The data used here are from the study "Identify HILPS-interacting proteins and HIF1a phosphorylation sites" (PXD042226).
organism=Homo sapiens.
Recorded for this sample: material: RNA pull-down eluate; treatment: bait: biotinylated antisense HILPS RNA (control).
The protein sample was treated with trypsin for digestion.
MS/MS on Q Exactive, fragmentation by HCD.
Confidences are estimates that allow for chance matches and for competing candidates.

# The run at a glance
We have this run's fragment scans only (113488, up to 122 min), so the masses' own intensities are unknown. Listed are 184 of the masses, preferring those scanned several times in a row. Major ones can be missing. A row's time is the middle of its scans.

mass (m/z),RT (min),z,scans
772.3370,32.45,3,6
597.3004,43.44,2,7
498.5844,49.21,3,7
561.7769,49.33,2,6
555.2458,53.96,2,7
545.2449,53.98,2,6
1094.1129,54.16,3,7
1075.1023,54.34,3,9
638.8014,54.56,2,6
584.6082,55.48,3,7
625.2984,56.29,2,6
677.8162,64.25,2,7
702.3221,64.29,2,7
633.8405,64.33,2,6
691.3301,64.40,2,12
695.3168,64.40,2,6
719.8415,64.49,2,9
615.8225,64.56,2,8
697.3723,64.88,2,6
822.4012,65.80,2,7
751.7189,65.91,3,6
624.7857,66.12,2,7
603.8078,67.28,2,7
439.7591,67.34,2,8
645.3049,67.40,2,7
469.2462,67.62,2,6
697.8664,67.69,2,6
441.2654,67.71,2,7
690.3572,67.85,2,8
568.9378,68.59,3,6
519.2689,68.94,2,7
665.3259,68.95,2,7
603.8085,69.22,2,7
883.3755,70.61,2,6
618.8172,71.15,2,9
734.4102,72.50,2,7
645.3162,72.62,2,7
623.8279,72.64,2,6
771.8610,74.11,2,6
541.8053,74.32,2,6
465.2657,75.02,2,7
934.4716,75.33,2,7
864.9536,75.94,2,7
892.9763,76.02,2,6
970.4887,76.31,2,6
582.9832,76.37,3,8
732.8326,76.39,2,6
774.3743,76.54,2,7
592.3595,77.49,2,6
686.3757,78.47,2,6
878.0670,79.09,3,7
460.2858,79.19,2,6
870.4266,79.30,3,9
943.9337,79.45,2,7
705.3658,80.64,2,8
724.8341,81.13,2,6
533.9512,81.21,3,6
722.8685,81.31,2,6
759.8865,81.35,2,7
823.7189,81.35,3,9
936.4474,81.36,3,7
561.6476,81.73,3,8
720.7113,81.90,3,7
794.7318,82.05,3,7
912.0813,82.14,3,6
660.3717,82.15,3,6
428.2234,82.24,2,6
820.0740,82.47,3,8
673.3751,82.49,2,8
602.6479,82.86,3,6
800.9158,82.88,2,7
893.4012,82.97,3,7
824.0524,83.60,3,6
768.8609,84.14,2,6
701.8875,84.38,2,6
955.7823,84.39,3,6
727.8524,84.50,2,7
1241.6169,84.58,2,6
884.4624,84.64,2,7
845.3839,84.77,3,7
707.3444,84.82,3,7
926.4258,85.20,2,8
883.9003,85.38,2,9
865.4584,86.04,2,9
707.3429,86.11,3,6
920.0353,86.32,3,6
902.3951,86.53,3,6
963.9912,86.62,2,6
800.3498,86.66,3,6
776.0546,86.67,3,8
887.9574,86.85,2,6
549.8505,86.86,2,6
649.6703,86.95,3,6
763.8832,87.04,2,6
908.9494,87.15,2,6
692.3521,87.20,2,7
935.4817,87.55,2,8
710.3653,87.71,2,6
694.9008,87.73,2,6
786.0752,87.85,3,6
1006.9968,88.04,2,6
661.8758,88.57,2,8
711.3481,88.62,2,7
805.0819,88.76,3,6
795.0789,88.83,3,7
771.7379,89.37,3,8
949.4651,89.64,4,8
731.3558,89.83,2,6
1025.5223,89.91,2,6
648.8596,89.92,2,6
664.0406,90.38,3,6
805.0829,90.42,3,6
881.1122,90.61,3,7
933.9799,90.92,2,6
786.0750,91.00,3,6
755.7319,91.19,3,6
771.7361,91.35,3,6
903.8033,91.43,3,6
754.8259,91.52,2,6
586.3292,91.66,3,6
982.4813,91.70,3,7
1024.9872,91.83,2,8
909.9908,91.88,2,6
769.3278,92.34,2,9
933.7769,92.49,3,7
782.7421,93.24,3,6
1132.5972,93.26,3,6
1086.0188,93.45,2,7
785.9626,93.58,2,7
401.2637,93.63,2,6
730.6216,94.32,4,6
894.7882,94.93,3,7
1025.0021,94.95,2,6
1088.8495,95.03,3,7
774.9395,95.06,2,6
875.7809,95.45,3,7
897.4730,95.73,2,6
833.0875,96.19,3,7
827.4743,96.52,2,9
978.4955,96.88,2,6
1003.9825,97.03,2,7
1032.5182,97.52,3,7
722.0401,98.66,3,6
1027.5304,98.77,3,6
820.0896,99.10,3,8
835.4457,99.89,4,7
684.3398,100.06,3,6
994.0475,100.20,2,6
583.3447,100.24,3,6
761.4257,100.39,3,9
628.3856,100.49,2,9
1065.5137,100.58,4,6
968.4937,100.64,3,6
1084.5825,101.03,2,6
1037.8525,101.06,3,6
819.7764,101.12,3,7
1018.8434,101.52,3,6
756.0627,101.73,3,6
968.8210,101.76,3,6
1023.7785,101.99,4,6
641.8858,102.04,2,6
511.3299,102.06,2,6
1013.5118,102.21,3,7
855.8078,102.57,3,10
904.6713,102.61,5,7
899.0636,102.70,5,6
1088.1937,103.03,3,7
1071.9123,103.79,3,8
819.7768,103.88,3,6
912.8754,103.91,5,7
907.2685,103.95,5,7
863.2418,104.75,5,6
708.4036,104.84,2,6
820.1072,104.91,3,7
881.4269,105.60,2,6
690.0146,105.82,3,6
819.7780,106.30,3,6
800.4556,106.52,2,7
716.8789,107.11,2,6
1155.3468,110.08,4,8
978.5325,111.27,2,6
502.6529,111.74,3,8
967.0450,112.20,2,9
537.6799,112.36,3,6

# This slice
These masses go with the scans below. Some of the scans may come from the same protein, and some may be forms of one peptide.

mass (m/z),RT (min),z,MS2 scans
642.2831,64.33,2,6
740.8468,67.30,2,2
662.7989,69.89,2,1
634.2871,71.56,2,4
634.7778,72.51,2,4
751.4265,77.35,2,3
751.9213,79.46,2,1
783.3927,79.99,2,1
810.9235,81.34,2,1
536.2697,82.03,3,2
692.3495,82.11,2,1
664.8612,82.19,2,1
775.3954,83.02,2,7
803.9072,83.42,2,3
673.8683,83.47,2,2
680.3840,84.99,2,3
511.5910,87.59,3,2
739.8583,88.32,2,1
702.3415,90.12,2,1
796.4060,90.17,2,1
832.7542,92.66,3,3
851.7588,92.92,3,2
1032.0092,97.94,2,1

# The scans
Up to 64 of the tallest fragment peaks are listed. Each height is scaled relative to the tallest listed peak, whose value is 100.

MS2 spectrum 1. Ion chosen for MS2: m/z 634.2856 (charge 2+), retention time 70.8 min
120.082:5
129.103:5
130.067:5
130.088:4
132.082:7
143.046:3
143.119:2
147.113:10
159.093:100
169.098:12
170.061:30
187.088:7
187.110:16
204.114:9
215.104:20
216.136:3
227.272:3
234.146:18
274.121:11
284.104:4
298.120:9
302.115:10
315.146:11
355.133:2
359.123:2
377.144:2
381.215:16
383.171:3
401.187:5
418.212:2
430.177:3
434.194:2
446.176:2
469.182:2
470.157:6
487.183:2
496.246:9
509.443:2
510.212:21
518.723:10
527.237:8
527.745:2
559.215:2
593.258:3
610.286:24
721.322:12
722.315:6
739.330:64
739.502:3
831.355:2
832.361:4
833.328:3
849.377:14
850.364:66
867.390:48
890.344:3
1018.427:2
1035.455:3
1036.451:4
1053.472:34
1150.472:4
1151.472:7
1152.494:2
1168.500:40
Ions assigned: y1 +K 147.113, y2 +S 234.146, y3 +F 381.215, y4 +D 496.246, y5 +N 610.286, y6 +E 739.330, y7 +Q 867.390, y7 2+ 434.194, y8 +W 1053.472, y8 2+ 527.237, y9 +D 1168.500, b2 +VD 215.104, b3 +W 401.187, y1-H2O 129.103, y1-NH3 130.088, y2-H2O 216.136, y5-NH3 593.258, y6-H2O 721.322, y6-NH3 722.315, y7-H2O 849.377, y7-NH3 850.364, y8-H2O 1035.455, y8-NH3 1036.451, y8-NH3 2+ 518.723, y9-H2O 1150.472, y9-NH3 1151.472, b3-H2O 383.171, a2 187.110, int(DW-CO) 274.121, int(DW) 302.115, int(WQ) 315.146, int(END) 359.123, int(DWQ) 430.177, int(QEND) 487.183, int(DWQE) 559.215, imm(F) 120.082, imm(W) 159.093
Possible sequences:
#1 VDWQENDFSK, 99%
From: Acetyl-CoA carboxylase 1 (ACACA, Q13085)

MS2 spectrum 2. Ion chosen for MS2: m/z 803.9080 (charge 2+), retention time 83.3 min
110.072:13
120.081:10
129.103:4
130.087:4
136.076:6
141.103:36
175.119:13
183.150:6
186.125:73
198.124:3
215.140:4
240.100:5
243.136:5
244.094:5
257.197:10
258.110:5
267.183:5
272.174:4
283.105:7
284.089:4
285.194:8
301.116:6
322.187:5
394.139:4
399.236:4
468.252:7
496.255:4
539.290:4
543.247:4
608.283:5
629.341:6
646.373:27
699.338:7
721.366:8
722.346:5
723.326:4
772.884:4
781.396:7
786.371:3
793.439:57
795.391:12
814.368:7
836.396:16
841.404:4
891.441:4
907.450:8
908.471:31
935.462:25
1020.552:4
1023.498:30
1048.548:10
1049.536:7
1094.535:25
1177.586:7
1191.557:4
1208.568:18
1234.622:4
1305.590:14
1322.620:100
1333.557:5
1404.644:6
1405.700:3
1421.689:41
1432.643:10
Ions assigned: y1 +R 175.119, y2 +F 322.187, y5 +PNL 646.373, y6 +F 793.439, y7 +D 908.471, y8 +D 1023.498, y9 +A 1094.535, y10 +N 1208.568, y11 +N 1322.620, y12 +V 1421.689, b1 +[+57.0215]-K 186.125, b2 +V 285.194, b3 +N 399.236, b6 +NAD 699.338, b7 +D 814.368, y5-NH3 629.341, y7-NH3 891.441, y10-NH3 1191.557, y11-NH3 1305.590, y12-NH3 1404.644, b2-H2O 267.183, b4-NH3 496.255, a2 257.197, p-NH3 2+ 795.391, int(NAD) 301.116, imm(F) 120.081
Possible sequences:
#1 [+57.0215]-KVNNADDFPNLFR, 70%
#2 K[+57.0215]VNNADDFPNLFR, 20%
From: Acetyl-CoA carboxylase 1 (ACACA, Q13085)

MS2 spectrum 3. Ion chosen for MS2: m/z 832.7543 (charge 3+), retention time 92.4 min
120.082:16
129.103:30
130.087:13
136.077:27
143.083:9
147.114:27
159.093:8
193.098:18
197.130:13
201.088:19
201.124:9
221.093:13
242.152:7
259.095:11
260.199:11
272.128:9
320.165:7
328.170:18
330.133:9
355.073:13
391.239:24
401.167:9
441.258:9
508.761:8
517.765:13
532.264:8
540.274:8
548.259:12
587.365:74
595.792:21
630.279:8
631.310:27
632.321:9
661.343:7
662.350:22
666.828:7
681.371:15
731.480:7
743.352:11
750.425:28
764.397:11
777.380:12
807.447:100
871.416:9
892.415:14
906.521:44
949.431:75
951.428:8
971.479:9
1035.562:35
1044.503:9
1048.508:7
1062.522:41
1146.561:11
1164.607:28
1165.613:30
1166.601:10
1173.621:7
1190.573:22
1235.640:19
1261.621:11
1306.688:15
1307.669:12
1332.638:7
Ions assigned: y1 +K 147.114, y2 +I 260.199, y3 +M 391.239, y5 +PV 587.365, y6 +Y 750.425, y7 +G 807.447, y8 +V 906.521, y9 +E 1035.562, y10 +E 1164.607, y11 +A 1235.640, y12 +A 1306.688, b2 +GY 221.093, b3 +V 320.165, b6 +KDV 662.350, b7 +D 777.380, b8 +D 892.415, b9 +G 949.431, b10 +L 1062.522, b11 +Q 1190.573, b11 2+ 595.792, b12 +A 1261.621, b12 2+ 631.310, b13 +A 1332.638, b13 2+ 666.828, y1-H2O 129.103, y1-NH3 130.087, b10-H2O 1044.503, a2 193.098, int(AA) 143.083, int(PV) 197.130, int(AE) 201.088, int(LQ) 242.152, int(EE) 259.095, int(AAE) 272.128, int(PVM) 328.170, int(DVD) 330.133, int(DDGL) 401.167, int(PVMI) 441.258, imm(Y) 136.077, y10 13C 1165.613
Possible sequences:
#1 GYVKDVDDGLQAAEEVGYPVMIK, 99%
From: Acetyl-CoA carboxylase 1 (ACACA, Q13085)

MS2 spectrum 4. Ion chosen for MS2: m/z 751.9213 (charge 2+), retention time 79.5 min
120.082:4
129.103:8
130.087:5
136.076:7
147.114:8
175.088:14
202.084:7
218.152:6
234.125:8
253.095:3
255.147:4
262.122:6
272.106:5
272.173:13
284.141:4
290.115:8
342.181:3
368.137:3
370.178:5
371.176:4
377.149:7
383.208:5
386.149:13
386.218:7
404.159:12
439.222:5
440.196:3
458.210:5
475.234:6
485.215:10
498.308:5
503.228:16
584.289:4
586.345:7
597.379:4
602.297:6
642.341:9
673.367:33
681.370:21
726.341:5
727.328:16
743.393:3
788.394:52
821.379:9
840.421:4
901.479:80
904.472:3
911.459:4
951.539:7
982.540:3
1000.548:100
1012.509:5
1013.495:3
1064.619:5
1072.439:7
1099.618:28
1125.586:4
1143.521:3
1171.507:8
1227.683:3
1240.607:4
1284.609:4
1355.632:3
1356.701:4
Ions assigned: y1 +K 147.114, y3 +YE 439.222, b4 498.308, b5 +V 597.379, b8 +PQE 951.539, b9 +L 1064.619, b10 +Y 1227.683, y1-H2O 129.103, y1-NH3 130.087, imm(Y) 136.076
Possible sequences:
#1 RILN[+0.9840]VPQELYEK, 65%
#2 anything else, 35%
From: Acetyl-CoA carboxylase 1 (ACACA, Q13085), if the peptide is right

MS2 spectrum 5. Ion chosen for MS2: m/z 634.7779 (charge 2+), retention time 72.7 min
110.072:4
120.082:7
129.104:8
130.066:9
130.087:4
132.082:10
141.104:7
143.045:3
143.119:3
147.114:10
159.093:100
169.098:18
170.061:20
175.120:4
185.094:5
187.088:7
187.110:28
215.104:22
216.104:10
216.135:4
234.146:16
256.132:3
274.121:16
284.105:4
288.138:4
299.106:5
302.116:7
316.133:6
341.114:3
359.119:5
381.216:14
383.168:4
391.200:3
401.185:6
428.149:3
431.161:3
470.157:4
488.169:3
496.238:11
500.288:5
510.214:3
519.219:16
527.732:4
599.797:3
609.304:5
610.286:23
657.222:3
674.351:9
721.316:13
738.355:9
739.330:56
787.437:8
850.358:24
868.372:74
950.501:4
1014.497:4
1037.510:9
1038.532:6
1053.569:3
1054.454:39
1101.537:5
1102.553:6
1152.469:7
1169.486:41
Against scan 1, this peptide measures about 0.98 Da heavier. Recurring here: scan 1's b2, b3, y1, y2, y3, y4, y5 and y6. Moved by the same mass, divided by the ion's charge: scan 1's y7 to 868.372, y8 to 1054.454, y8 2+ to 527.732, y9 to 1169.486.
Ions assigned: y1 +K 147.114, y2 +S 234.146, y3 +F 381.216, y4 +D 496.238, y5 +N 610.286, y6 +E 739.330, y7 +Q[+0.9840] 868.372, y8 +W 1054.454, y8 2+ 527.732, y9 +D 1169.486, b2 +VD 215.104, b3 +W 401.185, y1-H2O 129.104, y1-NH3 130.087, y2-H2O 216.135, y6-H2O 721.316, y7-H2O 850.358, y8-NH3 2+ 519.219, a2 187.110, int(DW-CO) 274.121, int(WQ[+0.9840]-CO) 288.138, int(DW) 302.116, int(WQ[+0.9840]) 316.133, int(END-H2O) 341.114, int(END) 359.119, int(DWQ[+0.9840]) 431.161, int(Q[+0.9840]END) 488.169, imm(F) 120.082, imm(W) 159.093
Possible sequences:
#1 VDWQ[+0.9840]ENDFSK, 99%
From: Acetyl-CoA carboxylase 1 (ACACA, Q13085)

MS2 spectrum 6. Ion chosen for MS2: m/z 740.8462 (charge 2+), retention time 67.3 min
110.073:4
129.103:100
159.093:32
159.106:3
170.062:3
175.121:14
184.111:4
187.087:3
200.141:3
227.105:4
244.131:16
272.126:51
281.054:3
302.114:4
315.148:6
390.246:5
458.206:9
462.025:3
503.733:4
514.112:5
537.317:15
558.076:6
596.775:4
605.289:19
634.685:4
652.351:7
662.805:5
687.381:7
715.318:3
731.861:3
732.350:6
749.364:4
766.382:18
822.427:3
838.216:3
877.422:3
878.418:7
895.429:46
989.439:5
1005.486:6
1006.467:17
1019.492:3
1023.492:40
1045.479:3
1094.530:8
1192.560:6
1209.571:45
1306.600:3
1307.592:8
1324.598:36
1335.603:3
Ions assigned: y1 +R 175.121, y3 +SK 390.246, y4 +F 537.317, y5 +D 652.351, y6 +N 766.382, y7 +E 895.429, y8 +Q 1023.492, y9 +W 1209.571, y9 2+ 605.289, y10 +D 1324.598, y10 2+ 662.805, b2 +[+57.0215]-VD 272.126, b3 +W 458.206, y6-NH3 749.364, y7-H2O 877.422, y8-H2O 1005.486, y8-NH3 1006.467, y8-NH3 2+ 503.733, y9-NH3 2+ 596.775, y10-H2O 1306.600, a1 129.103, a2 244.131, int(DW) 302.114, int(WQ) 315.148, imm(W) 159.093
Possible sequences:
#1 [+57.0215]-VDWQENDFSKR, 85%
#2 anything else, 15%
From: Acetyl-CoA carboxylase 1 (ACACA, Q13085)

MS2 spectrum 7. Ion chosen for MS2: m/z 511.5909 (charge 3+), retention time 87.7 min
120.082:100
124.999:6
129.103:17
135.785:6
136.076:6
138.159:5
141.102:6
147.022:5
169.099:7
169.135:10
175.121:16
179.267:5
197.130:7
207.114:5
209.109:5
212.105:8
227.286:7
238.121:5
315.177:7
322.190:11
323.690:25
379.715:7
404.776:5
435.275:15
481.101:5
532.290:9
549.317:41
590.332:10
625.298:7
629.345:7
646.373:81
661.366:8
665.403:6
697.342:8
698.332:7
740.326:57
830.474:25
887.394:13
Ions assigned: y1 +R 175.121, y2 +F 322.190, y3 +L 435.275, y4 +N 549.317, y5 +P 646.373, y5 2+ 323.690, b6 625.298, b7 +D 740.326, b8 +F 887.394, y4-NH3 532.290, y5-NH3 629.345, y5-NH3 2+ 315.177, int(PN) 212.105, imm(F) 120.082
Possible sequences:
#1 KVN[-17.0265]NADDFPNLFR, 35%
#2 KVNN[-17.0265]ADDFPNLFR, 35%
#3 anything else, 30%
From: Acetyl-CoA carboxylase 1 (ACACA, Q13085), if the peptide is right

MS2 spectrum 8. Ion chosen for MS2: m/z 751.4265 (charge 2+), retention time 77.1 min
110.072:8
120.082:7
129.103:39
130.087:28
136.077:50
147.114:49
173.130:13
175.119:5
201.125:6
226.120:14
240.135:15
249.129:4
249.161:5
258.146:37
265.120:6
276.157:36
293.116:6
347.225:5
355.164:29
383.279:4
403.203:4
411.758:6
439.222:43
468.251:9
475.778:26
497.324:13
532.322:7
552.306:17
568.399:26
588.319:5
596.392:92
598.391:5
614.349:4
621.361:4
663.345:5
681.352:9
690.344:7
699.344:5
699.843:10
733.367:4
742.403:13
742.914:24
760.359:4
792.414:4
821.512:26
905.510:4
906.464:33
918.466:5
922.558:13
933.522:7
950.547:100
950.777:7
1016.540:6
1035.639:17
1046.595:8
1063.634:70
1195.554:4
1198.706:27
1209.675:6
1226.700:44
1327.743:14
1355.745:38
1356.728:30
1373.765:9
Ions assigned: y1 +K 147.114, y2 +E 276.157, y3 +Y 439.222, y4 +L 552.306, y5 +E 681.352, y7 +PQ 906.464, b3 +RIL 383.279, b4 +N 497.324, b5 +V 596.392, b6 2+ +P 347.225, b7 +Q 821.512, b8 +E 950.547, b8 2+ 475.778, b9 +L 1063.634, b9 2+ 532.322, b10 +Y 1226.700, b11 +E 1355.745, y1-H2O 129.103, y1-NH3 130.087, y2-H2O 258.146, y5-H2O 663.345, y11-H2O 1327.743, b8-NH3 933.522, b10-NH3 1209.675, a5 568.399, a8 922.558, a9 1035.639, a10 1198.706, p-NH3 2+ 742.914, int(PQ) 226.120, int(YE-CO) 265.120, int(YE) 293.116, int(PQE) 355.164, int(PQEL) 468.251, int(PQELYE) 760.359, imm(Y) 136.077
Possible sequences:
#1 RILNVPQELYEK, 99%
From: Acetyl-CoA carboxylase 1 (ACACA, Q13085)

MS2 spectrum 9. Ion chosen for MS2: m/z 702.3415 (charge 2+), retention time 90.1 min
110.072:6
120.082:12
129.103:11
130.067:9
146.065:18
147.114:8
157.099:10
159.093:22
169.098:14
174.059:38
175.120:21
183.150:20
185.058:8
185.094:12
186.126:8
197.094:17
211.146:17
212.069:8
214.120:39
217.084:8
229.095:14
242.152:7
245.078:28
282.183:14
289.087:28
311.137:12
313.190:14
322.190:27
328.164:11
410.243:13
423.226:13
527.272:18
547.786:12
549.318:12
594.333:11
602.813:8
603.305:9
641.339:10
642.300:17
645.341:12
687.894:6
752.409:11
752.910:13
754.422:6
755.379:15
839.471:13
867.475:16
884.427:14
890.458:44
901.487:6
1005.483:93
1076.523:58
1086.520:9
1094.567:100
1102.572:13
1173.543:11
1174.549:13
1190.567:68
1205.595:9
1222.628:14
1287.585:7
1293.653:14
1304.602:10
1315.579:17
Ions assigned: y1 +R 175.120, y2 +F 322.190, y4 +NL 549.318, y7 +D[-18.0106]FP 890.458, y8 +D 1005.483, y9 +A 1076.523, y10 +N 1190.567, y11 +N 1304.602, b2 +VN 214.120, b3 +N 328.164, y10-NH3 1173.543, y11-NH3 1287.585, b2-NH3 197.094, b3-NH3 311.137, a2 186.126, imm(F) 120.082, y10-NH3 13C 1174.549
Possible sequences:
#1 VNNADD[-18.0106]FPNLFR, 85%
#2 anything else, 15%
From: Acetyl-CoA carboxylase 1 (ACACA, Q13085)

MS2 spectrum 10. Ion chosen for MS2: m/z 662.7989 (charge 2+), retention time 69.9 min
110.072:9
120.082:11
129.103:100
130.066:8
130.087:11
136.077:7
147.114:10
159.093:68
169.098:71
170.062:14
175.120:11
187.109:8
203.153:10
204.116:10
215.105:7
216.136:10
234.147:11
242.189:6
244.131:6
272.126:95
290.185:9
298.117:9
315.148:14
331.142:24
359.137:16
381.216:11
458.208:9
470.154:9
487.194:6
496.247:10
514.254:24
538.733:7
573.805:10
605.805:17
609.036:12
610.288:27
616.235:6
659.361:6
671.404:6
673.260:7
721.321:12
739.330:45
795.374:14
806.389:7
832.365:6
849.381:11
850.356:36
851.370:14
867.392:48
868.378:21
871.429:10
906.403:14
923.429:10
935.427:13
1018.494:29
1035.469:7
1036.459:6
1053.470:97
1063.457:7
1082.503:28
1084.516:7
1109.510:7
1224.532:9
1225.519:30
Relative to scan 1, this peptide measures about 57.03 Da heavier. Recurring here: that scan's y1, y2, y3, y4, y5, y6, y7 and y8. Moved by the same mass: that scan's b2 to 272.126, b3 to 458.208, y9 to 1225.519.
Ions assigned: y1 +K 147.114, y2 +S 234.147, y3 +F 381.216, y4 +D 496.247, y5 +N 610.288, y6 +E 739.330, y7 +Q 867.392, y8 +W 1053.470, y9 +D[+57.0215] 1225.519, b2 +VD[+57.0215] 272.126, b3 +W 458.208, y1-H2O 129.103, y1-NH3 130.087, y2-H2O 216.136, y6-H2O 721.321, y7-H2O 849.381, y7-NH3 850.356, y8-H2O 1035.469, a2 244.131, int(WQ) 315.148, int(D[+57.0215]W-CO) 331.142, int(D[+57.0215]W) 359.137, int(D[+57.0215]WQ) 487.194, imm(F) 120.082, imm(W) 159.093
Possible sequences:
#1 VD[+57.0215]WQENDFSK, 80%
#2 [+57.0215]-VDWQENDFSK, 10%
From: Acetyl-CoA carboxylase 1 (ACACA, Q13085)

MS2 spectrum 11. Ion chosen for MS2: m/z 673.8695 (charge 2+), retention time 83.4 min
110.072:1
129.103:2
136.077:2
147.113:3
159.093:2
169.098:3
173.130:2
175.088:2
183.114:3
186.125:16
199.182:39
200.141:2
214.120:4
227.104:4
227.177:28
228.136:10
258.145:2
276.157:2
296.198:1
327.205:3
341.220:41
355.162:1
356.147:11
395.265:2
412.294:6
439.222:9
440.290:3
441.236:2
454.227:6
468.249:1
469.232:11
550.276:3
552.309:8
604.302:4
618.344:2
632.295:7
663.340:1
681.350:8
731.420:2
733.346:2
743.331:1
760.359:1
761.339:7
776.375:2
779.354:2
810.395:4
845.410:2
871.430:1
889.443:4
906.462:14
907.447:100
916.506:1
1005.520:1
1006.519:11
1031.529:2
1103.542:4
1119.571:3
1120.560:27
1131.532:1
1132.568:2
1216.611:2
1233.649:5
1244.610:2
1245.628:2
Compared with scan 8, the neutral mass is about 155.11 Da lighter. Recurring here: scan 8's y1, y2, y3, y4 and y5.
Ions assigned: y1 +K 147.113, y2 +E 276.157, y3 +Y 439.222, y4 +L 552.309, y5 +E 681.350, y6 +Q[+0.9840] 810.395, y7 +P 907.447, y7 2+ 454.227, y8 +V 1006.519, y9 +N 1120.560, y10 +L 1233.649, b2 +IL 227.177, b3 +N 341.220, b4 +V 440.290, y1-H2O 129.103, y2-H2O 258.145, y5-H2O 663.340, y7-H2O 889.443, y9-NH3 1103.542, y10-NH3 1216.611, a2 199.182, a4 412.294, int(NV-CO) 186.125, int(LN-CO) 200.141, int(NV) 214.120, int(PQ[+0.9840]) 227.104, int(LN) 228.136, int(LNV) 327.205, int(PQ[+0.9840]E) 356.147, int(PQ[+0.9840]EL) 469.232, int(PQ[+0.9840]ELY) 632.295, int(PQ[+0.9840]ELYE) 761.339, imm(Y) 136.077
Possible sequences:
#1 ILNVPQ[+0.9840]ELYEK, 99%
From: Acetyl-CoA carboxylase 1 (ACACA, Q13085)

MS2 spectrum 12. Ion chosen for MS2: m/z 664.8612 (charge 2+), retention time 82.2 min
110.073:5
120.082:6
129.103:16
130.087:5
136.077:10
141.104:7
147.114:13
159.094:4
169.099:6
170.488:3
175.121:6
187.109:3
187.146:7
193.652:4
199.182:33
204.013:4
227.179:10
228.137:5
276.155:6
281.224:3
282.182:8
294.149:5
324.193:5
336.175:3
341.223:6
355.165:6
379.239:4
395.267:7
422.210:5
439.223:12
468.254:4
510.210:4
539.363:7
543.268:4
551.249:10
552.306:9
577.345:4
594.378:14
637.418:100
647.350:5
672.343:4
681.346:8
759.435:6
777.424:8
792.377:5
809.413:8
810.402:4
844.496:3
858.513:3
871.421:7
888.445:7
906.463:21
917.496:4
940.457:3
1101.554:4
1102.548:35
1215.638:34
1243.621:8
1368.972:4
Relative to scan 11, this peptide measures about 18.02 Da lighter. Shared peaks include that scan's b2, y1, y2, y3, y4 and y5. Shifted by that mass: scan 11's y9 to 1102.548, y10 to 1215.638.
Ions assigned: y1 +K 147.114, y2 +E 276.155, y3 +Y 439.223, y4 +L 552.306, y5 +E 681.346, y6 +Q 809.413, y7 +P 906.463, y9 +N[-17.0265]V 1102.548, y10 +L 1215.638, b2 +IL 227.179, b3 +N[-17.0265] 324.193, b7 777.424, y1-H2O 129.103, y1-NH3 130.087, y6-NH3 792.377, y7-H2O 888.445, y9-NH3 2+ 543.268, a2 199.182, int(N[-17.0265]VP) 294.149, int(PQE) 355.165, int(N[-17.0265]VPQ) 422.210, imm(Y) 136.077
Possible sequences:
#1 ILN[-17.0265]VPQELYEK, 70%
#2 anything else, 30%
From: Acetyl-CoA carboxylase 1 (ACACA, Q13085), if the peptide is right

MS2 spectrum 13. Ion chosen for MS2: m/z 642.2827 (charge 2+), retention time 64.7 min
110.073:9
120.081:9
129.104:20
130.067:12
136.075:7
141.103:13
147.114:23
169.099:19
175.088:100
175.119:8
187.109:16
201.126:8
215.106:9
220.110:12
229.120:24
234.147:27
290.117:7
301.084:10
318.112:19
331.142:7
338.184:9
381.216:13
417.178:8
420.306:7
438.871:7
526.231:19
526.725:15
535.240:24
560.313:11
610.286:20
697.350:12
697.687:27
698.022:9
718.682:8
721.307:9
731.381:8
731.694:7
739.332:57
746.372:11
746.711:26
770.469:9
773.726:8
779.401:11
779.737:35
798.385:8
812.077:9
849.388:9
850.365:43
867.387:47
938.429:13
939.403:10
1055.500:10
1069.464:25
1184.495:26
Compared with scan 1, the neutral mass is about 15.99 Da heavier. Shared peaks include that scan's b2, y1, y2, y3, y5, y6 and y7. Shifted by that mass, divided by the ion's charge: that scan's b3 to 417.178, y8 to 1069.464, y8 2+ to 535.240, y9 to 1184.495.
Ions assigned: y1 +K 147.114, y2 +S 234.147, y3 +F 381.216, y5 +ND 610.286, y6 +E 739.332, y7 +Q 867.387, y8 +W[+15.9949] 1069.464, y8 2+ 535.240, y9 +D 1184.495, b2 +VD 215.106, b3 +W[+15.9949] 417.178, y1-H2O 129.104, y7-H2O 849.388, y7-NH3 850.365, y8-H2O 2+ 526.231, y8-NH3 2+ 526.725, a2 187.109, int(DW[+15.9949]-CO) 290.117, int(DW[+15.9949]) 318.112, int(W[+15.9949]Q) 331.142, imm(F) 120.081
Possible sequences:
#1 VDW[+15.9949]QENDFSK, 90%
From: Acetyl-CoA carboxylase 1 (ACACA, Q13085)

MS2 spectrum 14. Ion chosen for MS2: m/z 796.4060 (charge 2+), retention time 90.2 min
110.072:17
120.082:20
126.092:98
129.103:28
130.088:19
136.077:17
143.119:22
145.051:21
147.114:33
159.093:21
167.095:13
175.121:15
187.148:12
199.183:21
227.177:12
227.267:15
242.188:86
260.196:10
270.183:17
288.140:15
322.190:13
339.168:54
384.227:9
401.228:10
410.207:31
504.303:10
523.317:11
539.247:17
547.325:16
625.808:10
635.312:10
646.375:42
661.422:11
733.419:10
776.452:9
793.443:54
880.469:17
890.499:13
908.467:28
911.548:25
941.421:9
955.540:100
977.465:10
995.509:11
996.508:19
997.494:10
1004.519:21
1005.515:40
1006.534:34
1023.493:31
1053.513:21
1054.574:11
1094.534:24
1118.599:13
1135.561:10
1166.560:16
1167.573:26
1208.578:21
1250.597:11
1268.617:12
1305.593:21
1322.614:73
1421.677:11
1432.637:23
Ions assigned: y1 +R 175.121, y2 +F 322.190, y5 +PNL 646.375, y6 +F 793.443, y7 +D 908.467, y8 +D 1023.493, y9 +A 1094.534, y10 +N 1208.578, y11 +N 1322.614, y12 +V 1421.677, b2 +K[+42.0106]V 270.183, b3 +N 384.227, y11-NH3 1305.593, a1 143.119, a2 242.188, imm(F) 120.082, imm(K(ac)-NH3) 126.092
Possible sequences:
#1 K[+42.0106]VNNADDFPNLFR, 50%
#2 [+42.0106]-KVNNADDFPNLFR, 35%
#3 anything else, 15%
From: Acetyl-CoA carboxylase 1 (ACACA, Q13085)

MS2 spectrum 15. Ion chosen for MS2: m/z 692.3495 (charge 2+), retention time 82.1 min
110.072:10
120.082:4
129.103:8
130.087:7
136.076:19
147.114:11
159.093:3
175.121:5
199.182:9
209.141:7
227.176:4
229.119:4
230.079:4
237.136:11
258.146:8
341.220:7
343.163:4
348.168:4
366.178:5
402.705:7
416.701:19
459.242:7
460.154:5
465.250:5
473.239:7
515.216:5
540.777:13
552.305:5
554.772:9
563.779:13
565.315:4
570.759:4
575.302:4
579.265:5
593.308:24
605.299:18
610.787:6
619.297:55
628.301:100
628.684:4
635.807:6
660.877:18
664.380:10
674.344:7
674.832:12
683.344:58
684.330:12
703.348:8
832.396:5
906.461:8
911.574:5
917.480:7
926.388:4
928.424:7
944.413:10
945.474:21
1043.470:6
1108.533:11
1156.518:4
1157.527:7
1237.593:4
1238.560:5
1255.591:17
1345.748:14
Against scan 11, the neutral mass is about 36.96 Da heavier. Recurring here: that scan's b2, b3, y1 and y4. Moved by the same mass: that scan's y7 to 944.413, y8 to 1043.470, y9 to 1157.527.
Ions assigned: y1 +K 147.114, y4 +LYE 552.305, y7 +PQE[+37.9469] 944.413, y8 +V 1043.470, y9 +N 1157.527, y9 2+ 579.265, y10 2+ +L 635.807, b2 +IL 227.176, b3 +N 341.220, b7 832.396, b8 +L 945.474, b9 +Y 1108.533, b10 +E 1237.593, y1-H2O 129.103, y1-NH3 130.087, y2-H2O 258.146, y7-H2O 926.388, y9-NH3 2+ 570.759, a2 199.182, a8 917.480, p-H2O 2+ 683.344, imm(Y) 136.076
Possible sequences:
#1 ILNVPQELYEK + a calcium ion in place of two protons (+37.947 Da) (site open), 90%
From: Acetyl-CoA carboxylase 1 (ACACA, Q13085)

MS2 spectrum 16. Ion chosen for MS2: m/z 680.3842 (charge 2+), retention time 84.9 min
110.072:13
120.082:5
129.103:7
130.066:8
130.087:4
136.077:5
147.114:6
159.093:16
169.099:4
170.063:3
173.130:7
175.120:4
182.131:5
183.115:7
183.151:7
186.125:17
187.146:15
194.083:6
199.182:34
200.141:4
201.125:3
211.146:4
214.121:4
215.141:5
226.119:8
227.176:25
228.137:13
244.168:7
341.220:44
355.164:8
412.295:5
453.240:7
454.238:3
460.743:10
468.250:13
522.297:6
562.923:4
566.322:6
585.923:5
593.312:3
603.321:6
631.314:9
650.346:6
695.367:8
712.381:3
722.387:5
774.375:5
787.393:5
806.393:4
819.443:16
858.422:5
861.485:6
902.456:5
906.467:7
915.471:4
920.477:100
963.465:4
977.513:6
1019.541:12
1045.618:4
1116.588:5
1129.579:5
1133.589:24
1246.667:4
Compared with scan 11, the neutral mass is about 13.03 Da heavier. Shared peaks include that scan's b2, b3 and y1. Shifted by that mass, divided by the ion's charge: that scan's y7 to 920.477, y7 2+ to 460.743, y8 to 1019.541, y9 to 1133.589, y10 to 1246.667.
Ions assigned: y1 +K 147.114, y3 +YE[+14.0157] 453.240, y4 +L 566.322, y5 +E 695.367, y7 +PQ 920.477, y7 2+ 460.743, y8 +V 1019.541, y9 +N 1133.589, y10 +L 1246.667, b2 +IL 227.176, b3 +N 341.220, y1-H2O 129.103, y1-NH3 130.087, y6-NH3 806.393, a2 199.182, int(NV-CO) 186.125, int(LN-CO) 200.141, int(NV) 214.121, int(PQ) 226.119, int(LN) 228.137, int(PQE) 355.164, int(PQEL) 468.250, int(PQELY) 631.314, int(PQELYE[+14.0157]) 774.375, imm(Y) 136.077
Possible sequences:
#1 ILNVPQELYE[+14.0157]K, 90%
From: Acetyl-CoA carboxylase 1 (ACACA, Q13085)

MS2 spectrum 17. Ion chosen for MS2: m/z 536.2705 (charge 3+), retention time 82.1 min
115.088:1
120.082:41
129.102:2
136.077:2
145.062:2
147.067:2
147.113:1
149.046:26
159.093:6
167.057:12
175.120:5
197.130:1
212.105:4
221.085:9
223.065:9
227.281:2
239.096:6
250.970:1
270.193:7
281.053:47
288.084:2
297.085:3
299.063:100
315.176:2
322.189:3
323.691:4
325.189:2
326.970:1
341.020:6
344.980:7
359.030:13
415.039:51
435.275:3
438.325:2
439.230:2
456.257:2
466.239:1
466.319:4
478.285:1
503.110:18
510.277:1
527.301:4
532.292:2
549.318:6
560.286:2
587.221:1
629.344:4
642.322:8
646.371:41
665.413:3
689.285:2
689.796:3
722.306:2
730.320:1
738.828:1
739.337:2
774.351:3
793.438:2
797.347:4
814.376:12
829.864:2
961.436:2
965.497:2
Relative to scan 9, the neutral mass is about 203.12 Da heavier. The peaks in common include scan 9's y1, y2 and y4.
Ions assigned: y1 +R 175.120, y2 +F 322.189, y3 +L 435.275, y4 +N 549.318, y5 +P 646.371, y5 2+ 323.691, y6 +F 793.438, y7 +D[+57.0215] 965.497, b4 456.257, b5 +A 527.301, b6 +D 642.322, b7 +D[+57.0215] 814.376, b8 +F 961.436, y4-NH3 532.292, y5-NH3 629.344, y5-NH3 2+ 315.176, b3-NH3 325.189, b4-NH3 439.230, b5-NH3 510.277, b7-NH3 797.347, imm(F) 120.082
Possible sequences:
#1 KVNNADD[+57.0215]FPNLFR, 90%
From: Acetyl-CoA carboxylase 1 (ACACA, Q13085)

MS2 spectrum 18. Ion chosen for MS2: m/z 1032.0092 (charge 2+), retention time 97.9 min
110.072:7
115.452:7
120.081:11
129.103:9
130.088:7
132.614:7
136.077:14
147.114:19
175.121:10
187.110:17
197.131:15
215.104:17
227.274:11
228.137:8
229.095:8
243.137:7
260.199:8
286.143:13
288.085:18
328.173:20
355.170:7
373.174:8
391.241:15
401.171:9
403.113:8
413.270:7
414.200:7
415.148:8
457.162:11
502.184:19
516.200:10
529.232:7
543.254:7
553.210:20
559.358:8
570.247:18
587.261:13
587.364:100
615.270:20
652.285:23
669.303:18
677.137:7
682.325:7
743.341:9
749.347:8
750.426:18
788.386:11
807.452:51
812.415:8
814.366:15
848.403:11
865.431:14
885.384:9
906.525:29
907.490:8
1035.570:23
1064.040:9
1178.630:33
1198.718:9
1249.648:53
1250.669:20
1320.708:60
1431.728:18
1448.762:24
Compared with scan 3, the neutral mass is about 433.24 Da lighter. Shared peaks include scan 3's y1, y2, y3, y5, y6, y7, y8 and y9.
Ions assigned: y1 +K 147.114, y2 +I 260.199, y3 +M 391.241, y5 +PV 587.364, y6 +Y 750.426, y7 +G 807.452, y8 +V 906.525, y9 +E 1035.570, y10 +E[+14.0157] 1178.630, y11 +A 1249.648, y12 +A 1320.708, y13 +Q 1448.762, b2 +DV 215.104, b5 +DDG 502.184, b6 +L 615.270, b7 +Q 743.341, b8 +A 814.366, y1-H2O 129.103, y1-NH3 130.088, y13-NH3 1431.728, a2 187.110, int(PV) 197.131, int(DGL) 286.143, int(DDG) 288.085, int(PVM) 328.173, int(DDGL) 401.171, int(DGLQ) 414.200, imm(Y) 136.077
Possible sequences:
#1 DVDDGLQAAE[+14.0157]EVGYPVMIK, 85%
#2 anything else, 15%
From: Acetyl-CoA carboxylase 1 (ACACA, Q13085)

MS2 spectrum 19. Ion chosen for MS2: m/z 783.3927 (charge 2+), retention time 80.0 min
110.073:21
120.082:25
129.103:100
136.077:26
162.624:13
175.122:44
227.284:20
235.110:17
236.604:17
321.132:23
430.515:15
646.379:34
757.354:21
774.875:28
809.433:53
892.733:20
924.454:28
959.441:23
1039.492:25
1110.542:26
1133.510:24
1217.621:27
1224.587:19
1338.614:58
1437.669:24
Ions assigned: y1 +R 175.122, y6 809.433, y7 +D 924.454, y8 +D 1039.492, y9 +A 1110.542, y10 +N 1224.587, y11 +N 1338.614, y12 +V 1437.669, b7 757.354, p-NH3 2+ 774.875, imm(F) 120.082
Possible sequences:
#1 KVNNADDFP[+15.9949]NLFR, 55%
#2 anything else, 45%
From: Acetyl-CoA carboxylase 1 (ACACA, Q13085), if the peptide is right

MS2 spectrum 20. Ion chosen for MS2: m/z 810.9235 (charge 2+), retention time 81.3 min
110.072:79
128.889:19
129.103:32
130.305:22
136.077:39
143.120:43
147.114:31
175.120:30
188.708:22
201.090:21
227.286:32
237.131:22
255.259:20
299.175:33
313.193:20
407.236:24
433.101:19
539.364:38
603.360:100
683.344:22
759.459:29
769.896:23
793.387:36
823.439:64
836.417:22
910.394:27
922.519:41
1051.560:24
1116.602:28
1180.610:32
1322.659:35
Ions assigned: y1 +K 147.114, y3 +M[+15.9949]I 407.236, y5 +PV 603.360, y7 +GY 823.439, y8 +V 922.519, y9 +E 1051.560, y10 +E 1180.610, b3 +GLQ 299.175, y1-H2O 129.103, y5-CH4SO 539.364, y10-CH4SO 1116.602, a2 143.120, int(AE) 201.090, imm(Y) 136.077
Possible sequences:
#1 GLQAAEEVGYPVM[+15.9949]IK, 98%
From: Acetyl-CoA carboxylase 1 (ACACA, Q13085)

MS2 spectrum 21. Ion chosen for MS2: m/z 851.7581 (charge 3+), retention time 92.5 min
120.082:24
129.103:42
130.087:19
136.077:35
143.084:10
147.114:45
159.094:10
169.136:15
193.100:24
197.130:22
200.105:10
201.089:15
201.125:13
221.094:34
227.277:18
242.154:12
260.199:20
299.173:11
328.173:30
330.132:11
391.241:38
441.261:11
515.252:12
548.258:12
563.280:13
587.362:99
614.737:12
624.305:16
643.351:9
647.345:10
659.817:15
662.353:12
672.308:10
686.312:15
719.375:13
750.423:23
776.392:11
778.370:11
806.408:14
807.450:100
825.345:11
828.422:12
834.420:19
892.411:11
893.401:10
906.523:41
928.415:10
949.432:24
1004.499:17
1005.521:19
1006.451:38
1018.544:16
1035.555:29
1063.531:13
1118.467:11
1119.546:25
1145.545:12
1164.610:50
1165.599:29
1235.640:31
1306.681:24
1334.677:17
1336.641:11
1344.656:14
Ions assigned: y1 +K 147.114, y2 +I 260.199, y3 +M 391.241, y5 +PV 587.362, y6 +Y 750.423, y7 +G 807.450, y8 +V 906.523, y9 +E 1035.555, y10 +E 1164.610, y11 +A 1235.640, y12 +A 1306.681, b2 +GY 221.094, b5 +VKD 563.280, b6 +V 662.353, b7 +D[+57.0215] 834.420, b8 +D 949.432, b9 +G 1006.451, b10 +L 1119.546, b11 2+ +Q 624.305, b12 2+ +A 659.817, y1-H2O 129.103, y1-NH3 130.087, y9-NH3 1018.544, a2 193.100, a7 806.408, int(AA) 143.084, int(PV-CO) 169.136, int(PV) 197.130, int(QA) 200.105, int(AE) 201.089, int(GLQ) 299.173, int(PVM) 328.173, int(AEE) 330.132, int(KDVD[+57.0215]) 515.252, imm(Y) 136.077
Possible sequences:
#1 GYVKDVD[+57.0215]DGLQAAEEVGYPVMIK, 45%
#2 GYVKDVDD[+57.0215]GLQAAEEVGYPVMIK, 10%
#3 GYVK[+57.0215]DVDDGLQAAEEVGYPVMIK, 5%
#4 GYVKD[+57.0215]VDDGLQAAEEVGYPVMIK, 5%
#5 anything else, 35%
From: Acetyl-CoA carboxylase 1 (ACACA, Q13085), if the peptide is right

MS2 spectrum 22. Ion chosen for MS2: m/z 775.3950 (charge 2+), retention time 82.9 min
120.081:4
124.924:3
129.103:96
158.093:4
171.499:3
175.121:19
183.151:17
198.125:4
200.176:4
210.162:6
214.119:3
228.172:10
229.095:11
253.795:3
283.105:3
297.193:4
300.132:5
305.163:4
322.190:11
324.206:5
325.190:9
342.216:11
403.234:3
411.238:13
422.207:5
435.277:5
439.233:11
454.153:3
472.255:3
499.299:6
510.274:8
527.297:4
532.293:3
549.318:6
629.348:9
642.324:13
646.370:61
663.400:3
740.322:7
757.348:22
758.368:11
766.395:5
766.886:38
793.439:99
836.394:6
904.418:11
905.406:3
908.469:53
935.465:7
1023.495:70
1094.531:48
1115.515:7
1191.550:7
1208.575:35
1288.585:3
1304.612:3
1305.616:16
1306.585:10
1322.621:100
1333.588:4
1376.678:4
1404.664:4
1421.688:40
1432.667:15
Compared with scan 17, the neutral mass is about 57.01 Da lighter. Recurring here: that scan's b5, b6, y1, y2, y3, y4, y5 and y6. Moved by the same mass: scan 17's b7 to 757.348, b8 to 904.418, y7 to 908.469.
Ions assigned: y1 +R 175.121, y2 +F 322.190, y3 +L 435.277, y4 +N 549.318, y5 +P 646.370, y6 +F 793.439, y7 +D 908.469, y8 +D 1023.495, y9 +A 1094.531, y10 +N 1208.575, y11 +N 1322.621, y12 +V 1421.688, b2 +KV 228.172, b3 +N 342.216, b5 +NA 527.297, b6 +D 642.324, b7 +D 757.348, b8 +F 904.418, b10 +PN 1115.515, y1-NH3 158.093, y2-NH3 305.163, y4-NH3 532.293, y5-NH3 629.348, y10-NH3 1191.550, y11-H2O 1304.612, y12-NH3 1404.664, b2-H2O 210.162, b3-H2O 324.206, b3-NH3 325.190, b4-NH3 439.233, b5-NH3 510.274, b7-NH3 740.322, a2 200.176, a5 499.299, p-H2O 2+ 766.395, p-NH3 2+ 766.886, int(VN) 214.119, int(NN) 229.095, int(NNA) 300.132, int(FPNL) 472.255, imm(F) 120.081
Possible sequences:
#1 KVNNADDFPNLFR, 99%
From: Acetyl-CoA carboxylase 1 (ACACA, Q13085)

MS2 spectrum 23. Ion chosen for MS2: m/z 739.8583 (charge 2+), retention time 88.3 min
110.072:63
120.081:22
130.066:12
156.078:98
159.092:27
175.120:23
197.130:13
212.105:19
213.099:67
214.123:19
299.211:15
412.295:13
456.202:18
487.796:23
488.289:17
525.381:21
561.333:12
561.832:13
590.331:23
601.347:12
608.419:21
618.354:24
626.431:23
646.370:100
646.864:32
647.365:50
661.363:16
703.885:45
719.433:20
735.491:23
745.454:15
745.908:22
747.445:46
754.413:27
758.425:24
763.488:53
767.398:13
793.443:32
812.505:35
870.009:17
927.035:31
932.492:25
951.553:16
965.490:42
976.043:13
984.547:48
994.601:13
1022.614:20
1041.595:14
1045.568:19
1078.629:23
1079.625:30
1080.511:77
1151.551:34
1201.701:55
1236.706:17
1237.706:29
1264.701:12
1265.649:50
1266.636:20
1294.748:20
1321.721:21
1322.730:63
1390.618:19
Compared with scan 22, the neutral mass is about 71.07 Da lighter. Shared peaks include that scan's y1, y5 and y6.
Ions assigned: y1 +R 175.120, y5 646.370, y6 +F 793.443, y7 +D[+57.0215] 965.490, y8 +D 1080.511, y9 +A 1151.551, imm(F) 120.081
Possible sequences:
#1 VNNADD[+57.0215]FPNLFR, 75%
#2 anything else, 25%
From: Acetyl-CoA carboxylase 1 (ACACA, Q13085), if the peptide is right

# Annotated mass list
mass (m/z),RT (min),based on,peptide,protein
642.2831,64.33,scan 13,VDW[+15.9949]QENDFSK,ACACA
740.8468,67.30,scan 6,[+57.0215]-VDWQENDFSKR,ACACA
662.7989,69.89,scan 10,VD[+57.0215]WQENDFSK (site uncertain),ACACA
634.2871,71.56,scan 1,VDWQENDFSK,ACACA
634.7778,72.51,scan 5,VDWQ[+0.9840]ENDFSK,ACACA
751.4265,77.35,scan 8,RILNVPQELYEK,ACACA
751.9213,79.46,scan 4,RILN[+0.9840]VPQELYEK (uncertain),"ACACA, if the peptide is right"
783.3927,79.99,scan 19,KVNNADDFP[+15.9949]NLFR (uncertain),"ACACA, if the peptide is right"
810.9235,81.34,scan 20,GLQAAEEVGYPVM[+15.9949]IK,ACACA
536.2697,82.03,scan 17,KVNNADD[+57.0215]FPNLFR,ACACA
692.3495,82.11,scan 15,ILNVPQELYEK with a calcium ion in place of two protons (+37.947 Da) (unlocalised),ACACA
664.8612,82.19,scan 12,ILN[-17.0265]VPQELYEK (uncertain),"ACACA, if the peptide is right"
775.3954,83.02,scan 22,KVNNADDFPNLFR,ACACA
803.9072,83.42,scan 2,[+57.0215]-KVNNADDFPNLFR (site uncertain),ACACA
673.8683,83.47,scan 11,ILNVPQ[+0.9840]ELYEK,ACACA
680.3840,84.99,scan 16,ILNVPQELYE[+14.0157]K,ACACA
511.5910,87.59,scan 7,KVN[-17.0265]NADDFPNLFR (only a guess),"ACACA, if the peptide is right"
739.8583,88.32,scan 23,VNNADD[+57.0215]FPNLFR (uncertain),"ACACA, if the peptide is right"
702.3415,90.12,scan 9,VNNADD[-18.0106]FPNLFR,ACACA
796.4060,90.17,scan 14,K[+42.0106]VNNADDFPNLFR (site uncertain),ACACA
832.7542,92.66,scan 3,GYVKDVDDGLQAAEEVGYPVMIK,ACACA
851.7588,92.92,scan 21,GYVKDVD[+57.0215]DGLQAAEEVGYPVMIK (only a guess),"ACACA, if the peptide is right"
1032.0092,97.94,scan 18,DVDDGLQAAE[+14.0157]EVGYPVMIK,ACACA

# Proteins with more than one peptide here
- Scans 1, 2, 3, 5, 6, 8, 9, 10, 11, 13, 14, 15, 16, 17, 18, 20 and 22: 9 peptides of Acetyl-CoA carboxylase 1 (ACACA, Q13085). These scans cover residues 267-311 and 323-335 of its 2346 residues. Scans 4, 7, 12, 19, 21 and 23 may belong here too.